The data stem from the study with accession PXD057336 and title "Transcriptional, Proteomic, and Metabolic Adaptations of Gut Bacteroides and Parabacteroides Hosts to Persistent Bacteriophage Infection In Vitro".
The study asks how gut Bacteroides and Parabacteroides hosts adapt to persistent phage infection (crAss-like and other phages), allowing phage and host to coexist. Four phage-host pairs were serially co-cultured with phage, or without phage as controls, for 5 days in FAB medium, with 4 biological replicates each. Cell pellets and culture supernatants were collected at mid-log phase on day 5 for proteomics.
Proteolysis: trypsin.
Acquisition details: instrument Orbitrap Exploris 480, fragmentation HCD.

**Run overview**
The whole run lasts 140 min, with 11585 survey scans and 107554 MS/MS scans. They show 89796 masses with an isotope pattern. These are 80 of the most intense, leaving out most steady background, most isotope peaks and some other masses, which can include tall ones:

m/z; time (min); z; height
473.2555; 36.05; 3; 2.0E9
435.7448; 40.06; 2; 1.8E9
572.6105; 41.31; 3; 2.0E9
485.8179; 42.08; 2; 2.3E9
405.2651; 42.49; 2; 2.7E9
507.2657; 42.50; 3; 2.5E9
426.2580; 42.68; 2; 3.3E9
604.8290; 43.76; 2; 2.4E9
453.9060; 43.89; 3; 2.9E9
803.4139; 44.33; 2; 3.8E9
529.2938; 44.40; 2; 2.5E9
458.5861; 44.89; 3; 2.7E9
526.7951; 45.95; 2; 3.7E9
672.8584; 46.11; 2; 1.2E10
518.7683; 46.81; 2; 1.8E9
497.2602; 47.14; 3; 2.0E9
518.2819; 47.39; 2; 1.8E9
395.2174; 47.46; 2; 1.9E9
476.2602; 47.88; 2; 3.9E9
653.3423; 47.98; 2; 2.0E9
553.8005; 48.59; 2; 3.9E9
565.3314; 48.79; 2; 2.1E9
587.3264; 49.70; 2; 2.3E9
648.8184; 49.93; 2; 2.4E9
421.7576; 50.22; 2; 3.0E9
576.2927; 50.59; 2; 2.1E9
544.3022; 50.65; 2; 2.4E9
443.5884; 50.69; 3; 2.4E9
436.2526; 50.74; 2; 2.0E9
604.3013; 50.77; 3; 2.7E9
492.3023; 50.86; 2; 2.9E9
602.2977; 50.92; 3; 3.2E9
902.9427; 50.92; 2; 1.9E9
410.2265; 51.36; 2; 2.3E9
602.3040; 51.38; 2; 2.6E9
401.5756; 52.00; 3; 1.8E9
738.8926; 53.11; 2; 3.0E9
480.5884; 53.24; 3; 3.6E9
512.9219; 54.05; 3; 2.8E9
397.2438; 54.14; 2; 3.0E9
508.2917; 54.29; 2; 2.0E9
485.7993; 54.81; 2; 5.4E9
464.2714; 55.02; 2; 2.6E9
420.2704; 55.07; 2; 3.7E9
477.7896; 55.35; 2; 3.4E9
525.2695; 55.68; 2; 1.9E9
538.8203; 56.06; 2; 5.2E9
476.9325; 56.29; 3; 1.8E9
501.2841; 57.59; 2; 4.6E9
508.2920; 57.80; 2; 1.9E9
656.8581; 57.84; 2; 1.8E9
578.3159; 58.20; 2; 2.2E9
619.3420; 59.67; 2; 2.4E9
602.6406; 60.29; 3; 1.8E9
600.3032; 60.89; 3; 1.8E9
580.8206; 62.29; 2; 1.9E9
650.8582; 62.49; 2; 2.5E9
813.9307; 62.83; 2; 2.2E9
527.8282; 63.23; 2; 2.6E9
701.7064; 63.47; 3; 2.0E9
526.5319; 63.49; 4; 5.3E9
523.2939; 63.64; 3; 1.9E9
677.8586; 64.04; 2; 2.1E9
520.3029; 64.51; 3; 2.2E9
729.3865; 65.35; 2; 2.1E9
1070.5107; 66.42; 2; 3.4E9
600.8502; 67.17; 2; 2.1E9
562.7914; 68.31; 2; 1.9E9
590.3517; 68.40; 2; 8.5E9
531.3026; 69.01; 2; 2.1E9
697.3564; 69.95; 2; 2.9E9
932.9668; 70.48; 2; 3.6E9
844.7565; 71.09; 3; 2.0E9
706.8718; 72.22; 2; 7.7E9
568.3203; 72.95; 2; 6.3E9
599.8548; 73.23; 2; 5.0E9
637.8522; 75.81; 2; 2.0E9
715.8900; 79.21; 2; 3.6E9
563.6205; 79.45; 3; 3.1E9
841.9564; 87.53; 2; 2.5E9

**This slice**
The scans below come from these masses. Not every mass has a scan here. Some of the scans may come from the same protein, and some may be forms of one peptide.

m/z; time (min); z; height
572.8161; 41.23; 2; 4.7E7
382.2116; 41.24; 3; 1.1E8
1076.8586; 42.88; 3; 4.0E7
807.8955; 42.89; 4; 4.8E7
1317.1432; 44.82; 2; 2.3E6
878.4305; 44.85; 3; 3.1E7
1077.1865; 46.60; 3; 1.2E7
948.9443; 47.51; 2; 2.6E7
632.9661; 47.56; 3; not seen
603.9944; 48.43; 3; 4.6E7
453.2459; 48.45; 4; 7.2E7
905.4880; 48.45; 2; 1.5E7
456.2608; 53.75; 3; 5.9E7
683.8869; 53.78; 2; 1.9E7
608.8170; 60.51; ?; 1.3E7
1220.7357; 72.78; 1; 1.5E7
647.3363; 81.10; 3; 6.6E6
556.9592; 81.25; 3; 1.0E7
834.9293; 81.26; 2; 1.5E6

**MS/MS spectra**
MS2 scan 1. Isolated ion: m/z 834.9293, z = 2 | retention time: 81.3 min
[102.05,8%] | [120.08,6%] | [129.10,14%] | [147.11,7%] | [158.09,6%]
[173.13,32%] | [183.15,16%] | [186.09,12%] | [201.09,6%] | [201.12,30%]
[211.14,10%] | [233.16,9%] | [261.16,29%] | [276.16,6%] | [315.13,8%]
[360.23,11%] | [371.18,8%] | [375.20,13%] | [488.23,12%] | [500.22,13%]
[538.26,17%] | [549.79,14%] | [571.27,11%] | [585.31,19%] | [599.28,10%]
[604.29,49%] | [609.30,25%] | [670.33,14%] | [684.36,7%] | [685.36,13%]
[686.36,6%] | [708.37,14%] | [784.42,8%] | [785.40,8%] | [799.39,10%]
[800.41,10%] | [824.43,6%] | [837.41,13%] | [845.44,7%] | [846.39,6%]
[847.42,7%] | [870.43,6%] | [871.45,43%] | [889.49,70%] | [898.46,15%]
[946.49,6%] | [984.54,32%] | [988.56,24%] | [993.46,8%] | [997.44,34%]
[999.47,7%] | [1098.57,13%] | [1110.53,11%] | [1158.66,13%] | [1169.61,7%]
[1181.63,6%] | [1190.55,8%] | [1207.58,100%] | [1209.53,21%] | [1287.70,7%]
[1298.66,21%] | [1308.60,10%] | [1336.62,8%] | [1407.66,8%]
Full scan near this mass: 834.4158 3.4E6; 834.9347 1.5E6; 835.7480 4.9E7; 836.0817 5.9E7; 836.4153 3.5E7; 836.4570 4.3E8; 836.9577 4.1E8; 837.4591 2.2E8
Possible peptides:
- VPFEHLTPLFPDEK (confidence 90%)
Source protein: Transcription termination factor Rho (rho, A0AAQ0RRM6, Bacteroides intestinalis)
Ion assignments: 129.10: y1-18 | 488.23: y4 | 102.05: Imm-E | 785.40: y13^2+ | 147.11: y1 | 845.44: y7 | 120.08: Imm-F | 1181.63: b10 | 276.16: y2 | 824.43: b7 | 946.49: y8
Likely also present: SLVGKAEDAINAEPLC(+57.02)EVAYNNK, 3+, precursor 835.75. Ions: 201.12: b2 | 375.20: y3 | 538.26: y4 | 609.30: y5 | 708.37: y6 | 837.41: y7 | 871.45: b9 | 984.54: b10 | 997.44: y8 | 1110.53: y9 | 1169.61: b12 | 1207.58: y10 | 1298.66: b13 | 1336.62: y11 | 1407.66: y12

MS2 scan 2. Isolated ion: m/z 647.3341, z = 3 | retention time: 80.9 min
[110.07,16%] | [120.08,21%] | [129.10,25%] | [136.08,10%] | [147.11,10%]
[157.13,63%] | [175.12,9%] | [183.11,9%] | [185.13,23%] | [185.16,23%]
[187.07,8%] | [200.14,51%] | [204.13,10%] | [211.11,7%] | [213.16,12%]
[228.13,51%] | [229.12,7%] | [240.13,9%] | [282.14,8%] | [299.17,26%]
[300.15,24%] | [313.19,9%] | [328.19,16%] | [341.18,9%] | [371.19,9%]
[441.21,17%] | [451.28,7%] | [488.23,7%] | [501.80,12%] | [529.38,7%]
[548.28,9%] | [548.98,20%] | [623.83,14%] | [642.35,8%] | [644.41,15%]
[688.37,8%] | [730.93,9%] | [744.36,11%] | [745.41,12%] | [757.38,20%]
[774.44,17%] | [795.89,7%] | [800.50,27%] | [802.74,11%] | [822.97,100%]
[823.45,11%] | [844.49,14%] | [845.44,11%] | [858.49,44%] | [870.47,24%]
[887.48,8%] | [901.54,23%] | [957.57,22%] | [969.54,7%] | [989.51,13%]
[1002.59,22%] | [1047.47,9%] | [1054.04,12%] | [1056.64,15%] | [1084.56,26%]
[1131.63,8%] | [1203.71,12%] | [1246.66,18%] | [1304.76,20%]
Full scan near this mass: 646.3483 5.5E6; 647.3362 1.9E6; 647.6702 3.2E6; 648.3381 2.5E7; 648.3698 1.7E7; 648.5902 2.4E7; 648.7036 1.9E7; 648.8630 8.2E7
Compared with scan 1, the neutral mass is about 271.14 Da heavier. Shared peaks include that scan's y1, y4 and y7.
Possible peptides:
- DRVPFEHLTPLFPDEK (confidence 90%)
Source protein: Transcription termination factor Rho (rho, A0AAQ0RRM6, Bacteroides intestinalis)
Ion assignments: 129.10: y1-18 | 120.08: Imm-F | 441.21: b7^2+ | 110.07: Imm-H | 744.36: b6 | 845.44: y7 | 147.11: y1 | 548.28: b9^2+ | 488.23: y4

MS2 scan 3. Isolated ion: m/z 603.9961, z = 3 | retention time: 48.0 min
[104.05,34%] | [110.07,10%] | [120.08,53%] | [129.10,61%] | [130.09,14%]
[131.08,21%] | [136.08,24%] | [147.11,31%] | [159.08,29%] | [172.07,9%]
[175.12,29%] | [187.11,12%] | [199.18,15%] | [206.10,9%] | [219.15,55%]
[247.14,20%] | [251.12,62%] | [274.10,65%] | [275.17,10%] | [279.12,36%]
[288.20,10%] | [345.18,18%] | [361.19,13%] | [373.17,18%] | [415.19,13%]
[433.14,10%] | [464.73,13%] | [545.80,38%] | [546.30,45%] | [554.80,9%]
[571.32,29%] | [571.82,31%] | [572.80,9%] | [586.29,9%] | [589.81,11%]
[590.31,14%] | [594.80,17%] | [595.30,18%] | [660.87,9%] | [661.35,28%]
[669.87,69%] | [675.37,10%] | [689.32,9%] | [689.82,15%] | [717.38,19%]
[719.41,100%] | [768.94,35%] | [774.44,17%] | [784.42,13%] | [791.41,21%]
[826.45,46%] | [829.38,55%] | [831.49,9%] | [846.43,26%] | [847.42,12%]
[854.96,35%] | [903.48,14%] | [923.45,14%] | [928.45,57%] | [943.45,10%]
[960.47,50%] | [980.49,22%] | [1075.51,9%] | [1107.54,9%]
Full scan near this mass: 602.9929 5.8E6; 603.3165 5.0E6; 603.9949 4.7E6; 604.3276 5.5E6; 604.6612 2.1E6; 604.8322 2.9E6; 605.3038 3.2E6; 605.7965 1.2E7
Possible peptides:
- TGDVVEGVIRPPKEGEK (confidence 99%)
Source protein: Transcription termination factor Rho (rho, A0AAQ0RRM6, Bacteroides intestinalis)
Ion assignments: 719.41: y13^2+ | 669.87: y12^2+ | 274.10: b3 | 129.10: y1-18 | 826.45: y15^2+ | 768.94: y14^2+ | 854.96: y16^2+ | 147.11: y1 | 159.08: b2 | 661.35: y12-17^2+ | 131.08: a2 | 373.17: b4 | 345.18: a4 | 130.09: y1-17 | 590.31: y5 | 784.42: y7 | 660.87: y12-18^2+

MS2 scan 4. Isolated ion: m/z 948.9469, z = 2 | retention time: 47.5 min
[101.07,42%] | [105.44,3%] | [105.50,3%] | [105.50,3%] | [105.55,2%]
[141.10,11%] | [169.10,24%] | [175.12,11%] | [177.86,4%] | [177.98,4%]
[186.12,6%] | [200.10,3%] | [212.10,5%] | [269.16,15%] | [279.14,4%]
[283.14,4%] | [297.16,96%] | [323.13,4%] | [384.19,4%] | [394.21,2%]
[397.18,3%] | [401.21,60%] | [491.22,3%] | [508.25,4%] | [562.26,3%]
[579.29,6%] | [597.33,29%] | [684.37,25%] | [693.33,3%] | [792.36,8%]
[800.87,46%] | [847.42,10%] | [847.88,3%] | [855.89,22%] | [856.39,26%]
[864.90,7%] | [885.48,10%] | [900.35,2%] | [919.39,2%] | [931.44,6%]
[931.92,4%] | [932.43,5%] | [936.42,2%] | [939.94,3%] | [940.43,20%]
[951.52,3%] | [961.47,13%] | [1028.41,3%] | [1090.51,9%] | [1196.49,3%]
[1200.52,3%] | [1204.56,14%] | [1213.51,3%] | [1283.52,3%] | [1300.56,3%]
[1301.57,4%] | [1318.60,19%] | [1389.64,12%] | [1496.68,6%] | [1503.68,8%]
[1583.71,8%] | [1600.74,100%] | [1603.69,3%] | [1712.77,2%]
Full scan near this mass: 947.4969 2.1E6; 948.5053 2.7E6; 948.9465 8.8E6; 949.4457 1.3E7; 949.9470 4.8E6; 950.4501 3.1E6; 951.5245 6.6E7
Possible peptides:
- PAQPNANNENYSPVPER (confidence 99%)
Source protein: Transcription termination factor Rho (rho, A0AAQ0RRM6, Bacteroides intestinalis)
Ion assignments: 1600.74: y14 | 297.16: b3 | 401.21: y3 | 800.87: y14^2+ | 101.07: Imm-Q | 597.33: y5 | 856.39: y15-17^2+ | 684.37: y6 | 169.10: b2 | 855.89: y15-18^2+ | 940.43: p-17^2+ | 1318.60: y11 | 269.16: a3 | 1204.56: y10 | 961.47: y8 | 1389.64: y12 | 175.12: y1 | 141.10: a2 | 847.42: y7 | 1090.51: y9 | 792.36: y14-17^2+ | 1583.71: y14-17 | 1503.68: y13 | 864.90: y15^2+ | 579.29: b6 | 1496.68: b14 | 212.10: internal PN | 283.14: internal PNA | 1301.57: y11-17 | 508.25: b5 | 384.19: y3-17 | 279.14: b3-18 | 1300.56: b12 | 562.26: b6-17 | 491.22: b5-17 | 1213.51: b11 | 939.94: p-18^2+ | 200.10: internal AQ | 397.18: internal PNAN | 1283.52: b12-17 | 693.33: b7 | 1196.49: b11-17 | 394.21: b4 | 936.42: b9 | 919.39: b9-17

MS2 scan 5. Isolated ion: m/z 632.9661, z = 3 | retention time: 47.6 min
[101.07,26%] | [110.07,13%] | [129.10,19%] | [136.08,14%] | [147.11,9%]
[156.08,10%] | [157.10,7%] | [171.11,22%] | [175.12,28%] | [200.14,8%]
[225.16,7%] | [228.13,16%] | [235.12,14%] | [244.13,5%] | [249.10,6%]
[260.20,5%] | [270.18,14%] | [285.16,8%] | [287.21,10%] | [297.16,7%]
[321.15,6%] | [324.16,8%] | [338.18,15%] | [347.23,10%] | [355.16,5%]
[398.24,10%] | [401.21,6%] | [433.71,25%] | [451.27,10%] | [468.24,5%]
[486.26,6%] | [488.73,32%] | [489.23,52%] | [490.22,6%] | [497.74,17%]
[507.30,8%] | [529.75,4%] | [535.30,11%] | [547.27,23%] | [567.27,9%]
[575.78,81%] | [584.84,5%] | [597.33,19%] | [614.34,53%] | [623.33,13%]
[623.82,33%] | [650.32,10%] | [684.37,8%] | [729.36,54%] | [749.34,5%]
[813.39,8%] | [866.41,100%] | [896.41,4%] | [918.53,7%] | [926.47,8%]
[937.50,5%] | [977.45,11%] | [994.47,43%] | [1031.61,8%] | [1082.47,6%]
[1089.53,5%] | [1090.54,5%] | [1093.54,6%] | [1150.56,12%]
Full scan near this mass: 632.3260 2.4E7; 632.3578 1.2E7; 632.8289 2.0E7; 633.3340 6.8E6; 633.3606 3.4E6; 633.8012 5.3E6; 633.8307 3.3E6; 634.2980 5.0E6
Same neutral mass as scan 4, at another charge and at about the same time. Shared peaks include that scan's b3, y1, y3, y5 and y6.
Possible peptides:
- PAQPNANNENYSPVPER (confidence 80%)
- none of these (confidence 20%)
Source protein: Transcription termination factor Rho (rho, A0AAQ0RRM6, Bacteroides intestinalis), if the peptide is right
Ion assignments: 175.12: y1 | 101.07: Imm-Q | 597.33: y5 | 136.08: Imm-Y | 684.37: y6 | 297.16: b3 | 401.21: y3

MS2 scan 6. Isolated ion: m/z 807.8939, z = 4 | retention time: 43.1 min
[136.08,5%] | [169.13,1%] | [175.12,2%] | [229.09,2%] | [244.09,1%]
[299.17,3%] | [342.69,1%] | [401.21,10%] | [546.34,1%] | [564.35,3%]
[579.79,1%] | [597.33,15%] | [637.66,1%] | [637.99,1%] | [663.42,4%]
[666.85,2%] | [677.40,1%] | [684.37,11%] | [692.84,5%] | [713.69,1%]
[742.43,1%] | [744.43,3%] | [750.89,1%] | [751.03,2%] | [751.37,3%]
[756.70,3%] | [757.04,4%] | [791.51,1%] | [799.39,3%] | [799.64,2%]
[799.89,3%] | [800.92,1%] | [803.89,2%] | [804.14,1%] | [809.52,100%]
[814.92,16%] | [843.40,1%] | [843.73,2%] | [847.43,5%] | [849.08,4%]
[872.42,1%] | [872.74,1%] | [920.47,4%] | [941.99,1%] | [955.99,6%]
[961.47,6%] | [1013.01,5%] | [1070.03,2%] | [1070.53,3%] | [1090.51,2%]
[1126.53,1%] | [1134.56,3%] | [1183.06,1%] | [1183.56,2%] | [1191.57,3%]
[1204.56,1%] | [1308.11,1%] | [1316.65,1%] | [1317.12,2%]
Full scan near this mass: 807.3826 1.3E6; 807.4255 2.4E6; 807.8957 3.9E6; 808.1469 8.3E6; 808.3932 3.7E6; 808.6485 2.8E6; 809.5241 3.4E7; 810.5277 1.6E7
Compared with scan 4, this peptide measures about 1331.67 Da heavier. Recurring here: that scan's y1, y3, y5, y6, y7, y8, y9 and y10.
Possible peptides:
- NNNPRPVQQQRPAQPNANNENYSPVPER (confidence 99%)
Source protein: Transcription termination factor Rho (rho, A0AAQ0RRM6, Bacteroides intestinalis)
Ion assignments: 814.92: b14^2+ | 597.33: y5 | 684.37: y6 | 401.21: y3 | 955.99: b17^2+ | 961.47: y8 | 1013.01: b18^2+ | 847.43: y7 | 136.08: Imm-Y | 920.47: b8 | 757.04: b20^3+ 13C | 849.08: b22^3+ | 1070.53: b19^2+ 13C | 1191.57: b21^2+ | 299.17: y5^2+ | 756.70: b20^3+ | 1134.56: b20^2+ | 229.09: b2 | 1070.03: b19^2+ | 1183.56: b21-17^2+ 13C | 175.12: y1 | 666.85: b11^2+ | 1090.51: y9 | 713.69: b19^3+ | 579.79: b10-18^2+ | 1183.06: b21-17^2+ | 1308.11: b23-17^2+ | 750.89: b13^2+ | 342.69: y6^2+ | 244.09: internal NE | 637.66: b17^3+ | 1204.56: y10

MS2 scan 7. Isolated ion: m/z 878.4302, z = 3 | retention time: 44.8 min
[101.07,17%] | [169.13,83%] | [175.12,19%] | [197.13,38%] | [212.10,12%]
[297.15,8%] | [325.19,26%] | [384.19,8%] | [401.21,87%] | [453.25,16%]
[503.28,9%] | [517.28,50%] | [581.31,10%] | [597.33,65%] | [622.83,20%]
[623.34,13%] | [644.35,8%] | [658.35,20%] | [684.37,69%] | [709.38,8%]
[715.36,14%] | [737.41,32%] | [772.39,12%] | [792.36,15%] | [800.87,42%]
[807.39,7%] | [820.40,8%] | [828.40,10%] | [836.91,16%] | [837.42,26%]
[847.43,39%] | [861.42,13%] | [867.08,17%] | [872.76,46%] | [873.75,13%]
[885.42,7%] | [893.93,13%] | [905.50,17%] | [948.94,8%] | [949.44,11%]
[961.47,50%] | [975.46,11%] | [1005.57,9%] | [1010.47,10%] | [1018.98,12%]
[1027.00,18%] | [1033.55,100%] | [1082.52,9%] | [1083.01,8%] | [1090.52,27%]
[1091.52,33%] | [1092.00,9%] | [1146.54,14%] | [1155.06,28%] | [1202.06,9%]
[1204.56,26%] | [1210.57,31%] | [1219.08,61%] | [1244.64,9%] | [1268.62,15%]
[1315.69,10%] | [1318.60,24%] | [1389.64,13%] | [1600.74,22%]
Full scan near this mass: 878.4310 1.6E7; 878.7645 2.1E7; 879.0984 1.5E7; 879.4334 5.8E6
Against scan 6, this peptide measures about 595.28 Da lighter. Shared peaks include scan 6's y1, y3, y5, y6, y7, y8, y9 and y10. Shifted by that mass, divided by the ion's charge: that scan's b8 to 325.19 (b3 here), b14^2+ to 517.28 (b9^2+ here), b17^2+ to 658.35 (b12^2+ here), b18^2+ to 715.36 (b13^2+ here), b19^2+ to 772.39 (b14^2+ here).
Possible peptides:
- PVQQQRPAQPNANNENYSPVPER (confidence 99%)
Source protein: Transcription termination factor Rho (rho, A0AAQ0RRM6, Bacteroides intestinalis)
Ion assignments: 1033.55: b9 | 401.21: y3 | 169.13: a2 | 684.37: y6 | 597.33: y5 | 1219.08: y21^2+ | 961.47: y8 | 517.28: b9^2+ | 872.76: p-17^3+ | 800.87: y14^2+ | 847.43: y7 | 197.13: b2 | 1091.52: y9 13C | 737.41: b6 | 1210.57: y21-17^2+ | 1155.06: y20^2+ | 1090.52: y9 | 325.19: b3 | 1204.56: y10 | 1318.60: y11 | 1600.74: y14 | 658.35: b12^2+ | 622.83: b11^2+ | 175.12: y1 | 1027.00: y18^2+ | 905.50: b8 | 101.07: Imm-Q | 453.25: b4 | 836.91: b15^2+ | 1268.62: y22^2+ | 792.36: y14-17^2+ | 1146.54: y20-17^2+ | 715.36: b13^2+ | 893.93: b16^2+ | 1389.64: y12 | 212.10: internal PN | 1018.98: b18^2+ | 772.39: b14^2+ | 975.46: b17^2+ | 949.44: y17^2+ 13C | 581.31: b5 | 828.40: b15-17^2+ | 1010.47: b18-17^2+ | 1315.69: b12 | 1082.52: y19-17^2+ | 1244.64: b11 | 297.15: internal PAQ | 384.19: y3-17 | 948.94: y17^2+ | 885.42: b16-17^2+

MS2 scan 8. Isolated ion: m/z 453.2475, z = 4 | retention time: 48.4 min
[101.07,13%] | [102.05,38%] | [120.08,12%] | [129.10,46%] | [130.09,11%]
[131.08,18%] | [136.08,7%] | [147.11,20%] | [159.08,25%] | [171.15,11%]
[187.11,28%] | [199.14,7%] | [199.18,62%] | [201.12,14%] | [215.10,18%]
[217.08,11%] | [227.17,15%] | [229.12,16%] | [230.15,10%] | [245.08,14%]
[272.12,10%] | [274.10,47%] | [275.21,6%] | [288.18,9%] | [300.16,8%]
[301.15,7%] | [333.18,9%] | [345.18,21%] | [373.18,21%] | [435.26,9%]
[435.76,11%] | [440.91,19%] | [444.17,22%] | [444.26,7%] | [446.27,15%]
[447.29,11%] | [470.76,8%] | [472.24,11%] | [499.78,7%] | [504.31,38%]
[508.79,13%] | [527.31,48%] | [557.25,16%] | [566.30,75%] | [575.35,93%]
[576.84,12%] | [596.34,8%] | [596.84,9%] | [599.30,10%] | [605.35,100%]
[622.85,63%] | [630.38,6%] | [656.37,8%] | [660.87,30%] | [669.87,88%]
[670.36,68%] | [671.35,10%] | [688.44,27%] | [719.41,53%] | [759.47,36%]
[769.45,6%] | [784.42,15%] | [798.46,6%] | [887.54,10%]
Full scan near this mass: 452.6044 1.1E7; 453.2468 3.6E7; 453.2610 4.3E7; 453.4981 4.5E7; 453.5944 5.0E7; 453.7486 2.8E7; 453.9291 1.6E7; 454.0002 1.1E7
The same neutral mass as scan 3, in a different charge state and at about the same time. The peaks in common include scan 3's b2, b3, y1, y7, y12^2+ and y13^2+.
Possible peptides:
- TGDVVEGVIRPPKEGEK (confidence 99%)
Source protein: Transcription termination factor Rho (rho, A0AAQ0RRM6, Bacteroides intestinalis)
Ion assignments: 605.35: y11^2+ | 669.87: y12^2+ | 719.41: y13^2+ | 527.31: y9^2+ | 274.10: b3 | 129.10: y1-18 | 102.05: Imm-E | 660.87: y12-18^2+ | 159.08: b2 | 147.11: y1 | 131.08: a2 | 784.42: y7 | 576.84: y10^2+ | 130.09: y1-17 | 472.24: b5 | 272.12: internal GDV | 333.18: y3 | 596.84: y11-17^2+ | 596.34: y11-18^2+ | 470.76: y8^2+
Likely also present: ILDEQAIAGATKK, 3+, precursor 453.26. Ions: 227.17: b2 | 275.21: y2 | 447.29: y4 | 504.31: y5 | 575.35: y6 | 599.30: b5 | 688.44: y7 | 759.47: y8

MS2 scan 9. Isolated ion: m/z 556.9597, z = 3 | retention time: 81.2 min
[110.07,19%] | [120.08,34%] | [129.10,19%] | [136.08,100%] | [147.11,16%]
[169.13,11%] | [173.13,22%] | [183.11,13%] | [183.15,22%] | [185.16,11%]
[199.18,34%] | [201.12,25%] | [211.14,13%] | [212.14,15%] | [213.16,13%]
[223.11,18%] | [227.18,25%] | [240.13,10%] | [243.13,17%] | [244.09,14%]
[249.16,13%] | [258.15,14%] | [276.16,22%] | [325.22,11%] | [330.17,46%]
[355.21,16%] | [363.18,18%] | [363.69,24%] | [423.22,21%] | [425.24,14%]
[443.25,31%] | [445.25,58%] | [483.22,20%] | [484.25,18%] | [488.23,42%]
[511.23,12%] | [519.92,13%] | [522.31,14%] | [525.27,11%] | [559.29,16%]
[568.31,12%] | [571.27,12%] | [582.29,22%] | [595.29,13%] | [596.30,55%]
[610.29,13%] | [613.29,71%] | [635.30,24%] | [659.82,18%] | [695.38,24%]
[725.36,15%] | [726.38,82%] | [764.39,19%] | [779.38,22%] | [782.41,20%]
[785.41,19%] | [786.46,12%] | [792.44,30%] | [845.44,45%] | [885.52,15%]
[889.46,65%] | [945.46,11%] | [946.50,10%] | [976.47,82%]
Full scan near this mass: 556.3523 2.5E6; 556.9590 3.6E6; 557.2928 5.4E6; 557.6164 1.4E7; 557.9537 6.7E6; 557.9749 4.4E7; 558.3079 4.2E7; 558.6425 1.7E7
Same neutral mass as scan 1, at another charge and at about the same time. Shared peaks include that scan's y1, y2, y4, y7, y8 and y13^2+.
Possible peptides:
- VPFEHLTPLFPDEK (confidence 99%)
Source protein: Transcription termination factor Rho (rho, A0AAQ0RRM6, Bacteroides intestinalis)
Ion assignments: 845.44: y7 | 488.23: y4 | 120.08: Imm-F | 635.30: y5 | 276.16: y2 | 423.22: y7^2+ | 129.10: y1-18 | 110.07: Imm-H | 785.41: y13^2+ | 147.11: y1 | 258.15: y2-18 | 610.29: b5 | 169.13: a2 | 946.50: y8

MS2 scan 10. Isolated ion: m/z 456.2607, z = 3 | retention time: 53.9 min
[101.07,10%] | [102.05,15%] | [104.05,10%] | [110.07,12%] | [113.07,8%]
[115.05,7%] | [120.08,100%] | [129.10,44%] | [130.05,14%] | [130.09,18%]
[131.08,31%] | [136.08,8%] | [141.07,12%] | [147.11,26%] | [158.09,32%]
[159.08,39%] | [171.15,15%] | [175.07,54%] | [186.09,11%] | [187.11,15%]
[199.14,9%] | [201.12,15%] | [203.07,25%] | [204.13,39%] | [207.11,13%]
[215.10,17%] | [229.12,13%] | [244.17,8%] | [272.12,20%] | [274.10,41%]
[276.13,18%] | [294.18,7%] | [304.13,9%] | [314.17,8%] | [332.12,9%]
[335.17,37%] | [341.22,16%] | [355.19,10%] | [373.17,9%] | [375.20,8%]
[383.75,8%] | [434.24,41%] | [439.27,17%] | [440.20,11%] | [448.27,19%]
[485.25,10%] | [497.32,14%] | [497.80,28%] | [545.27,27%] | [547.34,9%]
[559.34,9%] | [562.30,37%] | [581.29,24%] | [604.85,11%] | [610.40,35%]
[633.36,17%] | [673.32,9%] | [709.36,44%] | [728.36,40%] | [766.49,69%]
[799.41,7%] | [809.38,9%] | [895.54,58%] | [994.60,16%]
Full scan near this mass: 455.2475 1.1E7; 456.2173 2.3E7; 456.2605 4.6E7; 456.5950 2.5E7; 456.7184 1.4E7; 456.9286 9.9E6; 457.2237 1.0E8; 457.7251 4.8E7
Against scan 8, this peptide measures about 443.20 Da lighter. Shared peaks include scan 8's b2, b3 and y1. Shifted by that mass, divided by the ion's charge: scan 8's y7 to 341.22 (y3 here), y11^2+ to 383.75 (y7^2+ here), y12^2+ to 448.27 (y8^2+ here), y13^2+ to 497.80 (y9^2+ here).
Possible peptides:
- TGDVVEGVIRPPK (confidence 99%)
Source protein: Transcription termination factor Rho (rho, A0AAQ0RRM6, Bacteroides intestinalis)
Ion assignments: 766.49: y7 | 895.54: y8 | 129.10: y1-18 | 274.10: b3 | 159.08: b2 | 610.40: y5 | 131.08: a2 | 497.80: y9^2+ | 147.11: y1 | 272.12: internal GDV | 448.27: y8^2+ | 130.09: y1-17 | 439.27: y8-18^2+ | 633.36: y12^2+ | 341.22: y3 | 994.60: y9 | 102.05: Imm-E | 497.32: y4 | 141.07: b2-18 | 604.85: y11^2+ | 373.17: b4 | 547.34: y10^2+ | 314.17: internal DVV | 244.17: y2 | 383.75: y7^2+

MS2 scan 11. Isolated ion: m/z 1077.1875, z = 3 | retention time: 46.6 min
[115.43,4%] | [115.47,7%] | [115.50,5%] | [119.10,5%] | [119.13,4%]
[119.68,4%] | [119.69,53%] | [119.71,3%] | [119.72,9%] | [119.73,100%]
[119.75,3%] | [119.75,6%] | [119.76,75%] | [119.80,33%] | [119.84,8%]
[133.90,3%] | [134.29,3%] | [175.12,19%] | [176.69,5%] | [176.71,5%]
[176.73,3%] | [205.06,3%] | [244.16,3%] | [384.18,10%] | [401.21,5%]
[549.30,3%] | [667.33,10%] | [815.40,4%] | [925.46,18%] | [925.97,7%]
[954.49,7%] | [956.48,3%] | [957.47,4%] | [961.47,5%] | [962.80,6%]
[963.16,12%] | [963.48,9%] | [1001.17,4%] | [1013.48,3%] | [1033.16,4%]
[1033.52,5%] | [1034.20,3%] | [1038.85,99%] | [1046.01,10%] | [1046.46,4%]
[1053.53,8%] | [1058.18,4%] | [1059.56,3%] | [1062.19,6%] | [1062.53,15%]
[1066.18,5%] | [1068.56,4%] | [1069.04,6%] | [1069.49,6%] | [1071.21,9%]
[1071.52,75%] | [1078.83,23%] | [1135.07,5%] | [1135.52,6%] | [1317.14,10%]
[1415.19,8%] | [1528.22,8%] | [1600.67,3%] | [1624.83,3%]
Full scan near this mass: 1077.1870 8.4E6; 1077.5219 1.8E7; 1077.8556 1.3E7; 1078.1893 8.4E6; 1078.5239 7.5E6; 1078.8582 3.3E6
Possible peptides:
- N(+0.98)NNPRPVQQQRPAQPNANNENYSPVPER (confidence 40%)
- NN(+0.98)NPRPVQQQRPAQPNANNENYSPVPER (confidence 25%)
- NNN(+0.98)PRPVQQQRPAQPNANNENYSPVPER (confidence 10%)
- none of these (confidence 25%)
These differ only in where the modification sits.
Source protein: Transcription termination factor Rho (rho, A0AAQ0RRM6, Bacteroides intestinalis), if the peptide is right
Ion assignments for the first candidate: 1071.52: p-17^3+ | 175.12: y1 | 384.18: y3-17 | 1317.14: b23^2+ | 667.33: b11^2+ | 1528.22: b27^2+ | 1415.19: b25^2+ | 961.47: y8 | 401.21: y3 | 1013.48: b18^2+ | 956.48: b17^2+

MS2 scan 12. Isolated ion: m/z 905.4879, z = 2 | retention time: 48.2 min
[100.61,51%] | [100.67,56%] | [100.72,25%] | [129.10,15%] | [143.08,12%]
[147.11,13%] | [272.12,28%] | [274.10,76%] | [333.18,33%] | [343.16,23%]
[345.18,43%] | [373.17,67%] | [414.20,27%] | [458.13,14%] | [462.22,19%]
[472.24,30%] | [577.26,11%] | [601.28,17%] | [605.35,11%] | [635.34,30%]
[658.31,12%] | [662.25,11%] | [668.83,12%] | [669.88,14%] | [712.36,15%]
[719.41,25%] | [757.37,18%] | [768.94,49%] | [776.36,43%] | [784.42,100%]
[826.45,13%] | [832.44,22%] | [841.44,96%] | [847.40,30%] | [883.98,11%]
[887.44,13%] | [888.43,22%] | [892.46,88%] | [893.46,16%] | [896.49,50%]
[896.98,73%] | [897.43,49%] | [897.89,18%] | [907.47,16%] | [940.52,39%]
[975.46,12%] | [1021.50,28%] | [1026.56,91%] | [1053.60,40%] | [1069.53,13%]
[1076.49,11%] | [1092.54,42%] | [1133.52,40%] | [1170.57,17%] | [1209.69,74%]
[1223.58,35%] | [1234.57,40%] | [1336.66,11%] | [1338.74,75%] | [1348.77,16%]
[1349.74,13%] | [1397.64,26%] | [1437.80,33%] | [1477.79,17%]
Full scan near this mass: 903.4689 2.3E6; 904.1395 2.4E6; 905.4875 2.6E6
The same neutral mass as scan 8, at another charge and at about the same time. Recurring here: scan 8's b3, b5, y1, y3, y7, y11^2+, y12^2+ and y13^2+.
Possible peptides:
- TGDVVEGVIRPPKEGEK (confidence 99%)
Source protein: Transcription termination factor Rho (rho, A0AAQ0RRM6, Bacteroides intestinalis)
Ion assignments: 784.42: y7 | 1026.56: b10 | 274.10: b3 | 1338.74: y12 | 1209.69: y11 | 896.98: p-17^2+ | 373.17: b4 | 896.49: p-18^2+ | 768.94: y14^2+ | 345.18: a4 | 1053.60: y9 | 940.52: y8 | 1437.80: y13 | 333.18: y3 | 472.24: b5 | 272.12: internal GDV | 719.41: y13^2+ | 832.44: b16^2+ | 462.22: y4 | 757.37: b8 | 1477.79: b14 | 601.28: b6 | 129.10: y1-18 | 669.88: y12^2+ | 826.45: y15^2+ | 147.11: y1 | 658.31: b7 | 605.35: y11^2+
Likely also present: EC(+57.02)ADLMAEPGKNTYGR, 2+, precursor 906.41. Ions: 892.46: y8 | 1021.50: y9 | 1092.54: y10 | 1223.58: y11 | 1336.66: y12

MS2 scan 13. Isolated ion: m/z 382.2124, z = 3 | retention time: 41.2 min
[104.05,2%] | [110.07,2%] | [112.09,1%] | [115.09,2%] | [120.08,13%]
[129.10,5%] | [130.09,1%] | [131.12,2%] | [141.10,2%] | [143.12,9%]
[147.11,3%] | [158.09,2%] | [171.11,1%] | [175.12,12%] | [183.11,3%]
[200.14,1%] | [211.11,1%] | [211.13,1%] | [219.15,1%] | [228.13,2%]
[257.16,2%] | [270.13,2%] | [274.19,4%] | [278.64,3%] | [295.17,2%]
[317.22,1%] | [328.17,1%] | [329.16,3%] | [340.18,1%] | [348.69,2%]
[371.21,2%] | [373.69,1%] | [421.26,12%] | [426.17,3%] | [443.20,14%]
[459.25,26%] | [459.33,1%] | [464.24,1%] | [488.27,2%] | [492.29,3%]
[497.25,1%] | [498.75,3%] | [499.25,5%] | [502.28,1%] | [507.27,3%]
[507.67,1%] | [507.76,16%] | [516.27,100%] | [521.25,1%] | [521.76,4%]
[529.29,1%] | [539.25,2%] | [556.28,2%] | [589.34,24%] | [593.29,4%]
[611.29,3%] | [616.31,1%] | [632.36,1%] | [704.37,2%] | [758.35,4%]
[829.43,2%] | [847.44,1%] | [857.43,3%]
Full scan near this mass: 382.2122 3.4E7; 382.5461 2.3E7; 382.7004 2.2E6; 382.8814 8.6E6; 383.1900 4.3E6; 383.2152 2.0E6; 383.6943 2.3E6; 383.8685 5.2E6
Possible peptides:
- INGRDPAFVR (confidence 99%)
Source protein: Transcription termination factor Rho (rho, A0AAQ0RRM6, Bacteroides intestinalis)
Ion assignments: 516.27: y9^2+ | 459.25: y8^2+ | 589.34: y5 | 507.76: y9-17^2+ | 443.20: internal NGRD | 120.08: Imm-F | 421.26: y3 | 175.12: y1 | 274.19: y2 | 492.29: y4 | 278.64: b5^2+ | 507.27: y9-18^2+ | 329.16: internal GRD | 539.25: b5-17 | 704.37: y6 | 228.13: b2 | 556.28: b5 | 257.16: a3 | 295.17: y5^2+ | 158.09: y1-17 | 270.13: b5-17^2+ | 112.09: Imm-R-17 | 200.14: a2 | 211.11: b2-17 | 211.13: y3^2+ | 328.17: internal NGR

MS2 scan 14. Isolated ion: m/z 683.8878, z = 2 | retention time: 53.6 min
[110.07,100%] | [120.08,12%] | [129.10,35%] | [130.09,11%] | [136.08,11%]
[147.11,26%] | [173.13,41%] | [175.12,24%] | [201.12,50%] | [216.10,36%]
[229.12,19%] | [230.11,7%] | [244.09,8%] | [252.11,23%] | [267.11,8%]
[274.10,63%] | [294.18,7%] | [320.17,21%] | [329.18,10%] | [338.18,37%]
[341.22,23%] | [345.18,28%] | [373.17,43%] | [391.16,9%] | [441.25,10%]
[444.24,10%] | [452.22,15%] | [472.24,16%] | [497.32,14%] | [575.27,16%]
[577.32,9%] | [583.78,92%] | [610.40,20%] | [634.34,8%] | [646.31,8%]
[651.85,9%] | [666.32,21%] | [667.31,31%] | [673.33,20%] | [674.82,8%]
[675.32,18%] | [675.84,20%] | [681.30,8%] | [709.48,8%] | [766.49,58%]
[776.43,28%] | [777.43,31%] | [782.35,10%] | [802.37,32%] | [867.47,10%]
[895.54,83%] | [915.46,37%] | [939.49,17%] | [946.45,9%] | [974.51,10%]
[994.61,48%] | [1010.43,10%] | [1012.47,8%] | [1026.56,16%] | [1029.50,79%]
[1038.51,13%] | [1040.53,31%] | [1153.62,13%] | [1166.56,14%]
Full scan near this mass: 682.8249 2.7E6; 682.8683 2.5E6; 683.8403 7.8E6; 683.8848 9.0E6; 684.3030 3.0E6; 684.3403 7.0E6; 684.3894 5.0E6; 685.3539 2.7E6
Same neutral mass as scan 10, at another charge and at about the same time. Recurring here: that scan's b4, y1, y3, y4, y5, y7, y8 and y9.
Possible peptides:
- TGDVVEGVIRPPK (confidence 99%)
Source protein: Transcription termination factor Rho (rho, A0AAQ0RRM6, Bacteroides intestinalis)
Ion assignments: 895.54: y8 | 274.10: b3 | 766.49: y7 | 994.61: y9 | 373.17: b4 | 129.10: y1-18 | 345.18: a4 | 147.11: y1 | 341.22: y3 | 610.40: y5 | 1026.56: b10 | 472.24: b5 | 497.32: y4 | 130.09: y1-17 | 444.24: a5 | 709.48: y6
Likely also present: SIHNLESTYFR, 2+, precursor 683.84. Ions: 175.12: y1 | 201.12: b2 | 338.18: b3 | 452.22: b4 | 673.33: y5 | 802.37: y6 | 915.46: y7 | 1029.50: y8 | 1166.56: y9

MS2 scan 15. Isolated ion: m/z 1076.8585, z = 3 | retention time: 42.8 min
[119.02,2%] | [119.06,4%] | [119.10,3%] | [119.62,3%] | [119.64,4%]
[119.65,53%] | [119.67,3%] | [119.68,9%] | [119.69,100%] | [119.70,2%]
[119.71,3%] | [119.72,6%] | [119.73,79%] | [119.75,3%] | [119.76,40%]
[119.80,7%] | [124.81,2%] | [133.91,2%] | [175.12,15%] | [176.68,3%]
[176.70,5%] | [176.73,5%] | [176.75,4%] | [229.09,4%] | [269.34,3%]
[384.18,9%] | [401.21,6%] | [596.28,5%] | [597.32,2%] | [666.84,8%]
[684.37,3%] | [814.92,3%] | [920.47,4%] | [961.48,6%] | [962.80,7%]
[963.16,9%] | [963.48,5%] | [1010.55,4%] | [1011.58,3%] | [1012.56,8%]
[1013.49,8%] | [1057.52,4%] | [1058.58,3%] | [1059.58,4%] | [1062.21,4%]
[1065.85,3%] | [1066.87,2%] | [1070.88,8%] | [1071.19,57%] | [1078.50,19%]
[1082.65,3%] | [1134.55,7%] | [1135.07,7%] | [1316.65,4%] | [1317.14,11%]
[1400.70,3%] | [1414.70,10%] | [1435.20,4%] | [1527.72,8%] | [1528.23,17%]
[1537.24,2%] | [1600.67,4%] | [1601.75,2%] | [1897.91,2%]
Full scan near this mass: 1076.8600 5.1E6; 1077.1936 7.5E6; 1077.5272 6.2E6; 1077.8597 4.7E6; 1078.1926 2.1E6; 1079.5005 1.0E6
Same neutral mass as scan 6, in a different charge state and at about the same time. The peaks in common include scan 6's b8, b11^2+, b14^2+, b20^2+, y1, y3, y6 and y8.
Possible peptides:
- NNNPRPVQQQRPAQPNANNENYSPVPER (confidence 90%)
Source protein: Transcription termination factor Rho (rho, A0AAQ0RRM6, Bacteroides intestinalis)
Ion assignments: 1071.19: p-17^3+ | 1528.23: b27^2+ 13C | 175.12: y1 | 1317.14: y23^2+ | 1414.70: b25^2+ | 384.18: y3-17 | 666.84: b11^2+ | 1527.72: b27^2+ | 1134.55: b20^2+ | 961.48: y8 | 401.21: y3 | 596.28: b5 | 1435.20: y25-17^2+ | 229.09: b2 | 920.47: b8 | 814.92: b14^2+ | 684.37: y6

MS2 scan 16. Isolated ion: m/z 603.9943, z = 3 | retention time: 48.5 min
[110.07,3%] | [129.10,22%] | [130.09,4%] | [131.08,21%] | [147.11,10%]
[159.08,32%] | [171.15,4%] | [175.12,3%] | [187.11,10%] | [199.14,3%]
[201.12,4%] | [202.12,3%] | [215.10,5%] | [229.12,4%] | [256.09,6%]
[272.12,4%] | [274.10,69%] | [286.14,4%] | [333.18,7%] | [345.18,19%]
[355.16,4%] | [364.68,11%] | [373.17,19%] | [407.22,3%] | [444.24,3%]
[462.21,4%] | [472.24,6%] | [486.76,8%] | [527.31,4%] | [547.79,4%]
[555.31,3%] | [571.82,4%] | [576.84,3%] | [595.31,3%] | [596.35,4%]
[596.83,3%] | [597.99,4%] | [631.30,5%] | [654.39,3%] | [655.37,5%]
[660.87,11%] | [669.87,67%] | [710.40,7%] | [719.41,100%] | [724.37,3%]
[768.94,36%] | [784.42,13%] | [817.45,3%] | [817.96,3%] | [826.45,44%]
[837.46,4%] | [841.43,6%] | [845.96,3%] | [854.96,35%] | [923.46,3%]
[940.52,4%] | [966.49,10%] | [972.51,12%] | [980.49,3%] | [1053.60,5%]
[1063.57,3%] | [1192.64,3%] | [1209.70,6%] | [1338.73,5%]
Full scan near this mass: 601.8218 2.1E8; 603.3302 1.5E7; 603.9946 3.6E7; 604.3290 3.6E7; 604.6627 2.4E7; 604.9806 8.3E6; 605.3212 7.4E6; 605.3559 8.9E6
Same neutral mass as scan 8, at another charge and at about the same time. Shared peaks include that scan's b5, y1, y3, y7, y9^2+, y10^2+, y12^2+ and y13^2+.
Possible peptides:
- TGDVVEGVIRPPKEGEK (confidence 99%)
Source protein: Transcription termination factor Rho (rho, A0AAQ0RRM6, Bacteroides intestinalis)
Ion assignments: 719.41: y13^2+ | 274.10: b3 | 669.87: y12^2+ | 826.45: y15^2+ | 768.94: y14^2+ | 854.96: y16^2+ | 159.08: b2 | 129.10: y1-18 | 131.08: a2 | 373.17: b4 | 345.18: a4 | 784.42: y7 | 660.87: y12-18^2+ | 147.11: y1 | 187.11: internal DV-28 | 333.18: y3 | 710.40: y13-18^2+ | 1209.70: y11 | 256.09: b3-18 | 472.24: b5 | 215.10: internal DV | 1053.60: y9 | 1338.73: y12 | 527.31: y9^2+ | 286.14: internal VEG | 597.99: p-18^3+ | 201.12: internal VE-28 | 272.12: internal GDV | 171.15: internal VV-28 | 355.16: b4-18 | 229.12: internal VE | 130.09: y1-17 | 462.21: y4 | 940.52: y8 | 817.45: y15-18^2+ | 444.24: a5 | 199.14: internal VV | 596.83: y11-17^2+ | 576.84: y10^2+ | 845.96: y16-18^2+

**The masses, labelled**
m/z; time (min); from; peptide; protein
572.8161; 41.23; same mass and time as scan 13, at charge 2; INGRDPAFVR; rho
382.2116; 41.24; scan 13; INGRDPAFVR; rho
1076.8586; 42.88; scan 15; NNNPRPVQQQRPAQPNANNENYSPVPER; rho
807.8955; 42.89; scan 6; NNNPRPVQQQRPAQPNANNENYSPVPER; rho
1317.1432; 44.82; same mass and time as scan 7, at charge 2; PVQQQRPAQPNANNENYSPVPER; rho
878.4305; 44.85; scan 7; PVQQQRPAQPNANNENYSPVPER; rho
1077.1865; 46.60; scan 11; N(+0.98)NNPRPVQQQRPAQPNANNENYSPVPER (only a guess); rho, if the peptide is right
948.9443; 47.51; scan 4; PAQPNANNENYSPVPER; rho
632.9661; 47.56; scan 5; PAQPNANNENYSPVPER (uncertain); rho, if the peptide is right
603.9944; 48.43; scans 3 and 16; TGDVVEGVIRPPKEGEK; rho
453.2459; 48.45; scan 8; TGDVVEGVIRPPKEGEK; rho
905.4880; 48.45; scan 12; TGDVVEGVIRPPKEGEK; rho
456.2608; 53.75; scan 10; TGDVVEGVIRPPK; rho
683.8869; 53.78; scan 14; TGDVVEGVIRPPK; rho
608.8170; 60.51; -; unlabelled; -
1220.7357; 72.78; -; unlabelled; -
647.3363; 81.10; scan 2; DRVPFEHLTPLFPDEK; rho
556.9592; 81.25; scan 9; VPFEHLTPLFPDEK; rho
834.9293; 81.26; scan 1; VPFEHLTPLFPDEK; rho

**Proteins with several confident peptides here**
- Scans 1, 2, 3, 4, 6, 7, 8, 9, 10, 12, 13, 14, 15 and 16: 8 peptides of Transcription termination factor Rho (rho, A0AAQ0RRM6, Bacteroides intestinalis). These scans cover residues 276-303, 363-379 and 389-414 of its 687 residues. Scans 5 and 11 may belong here too.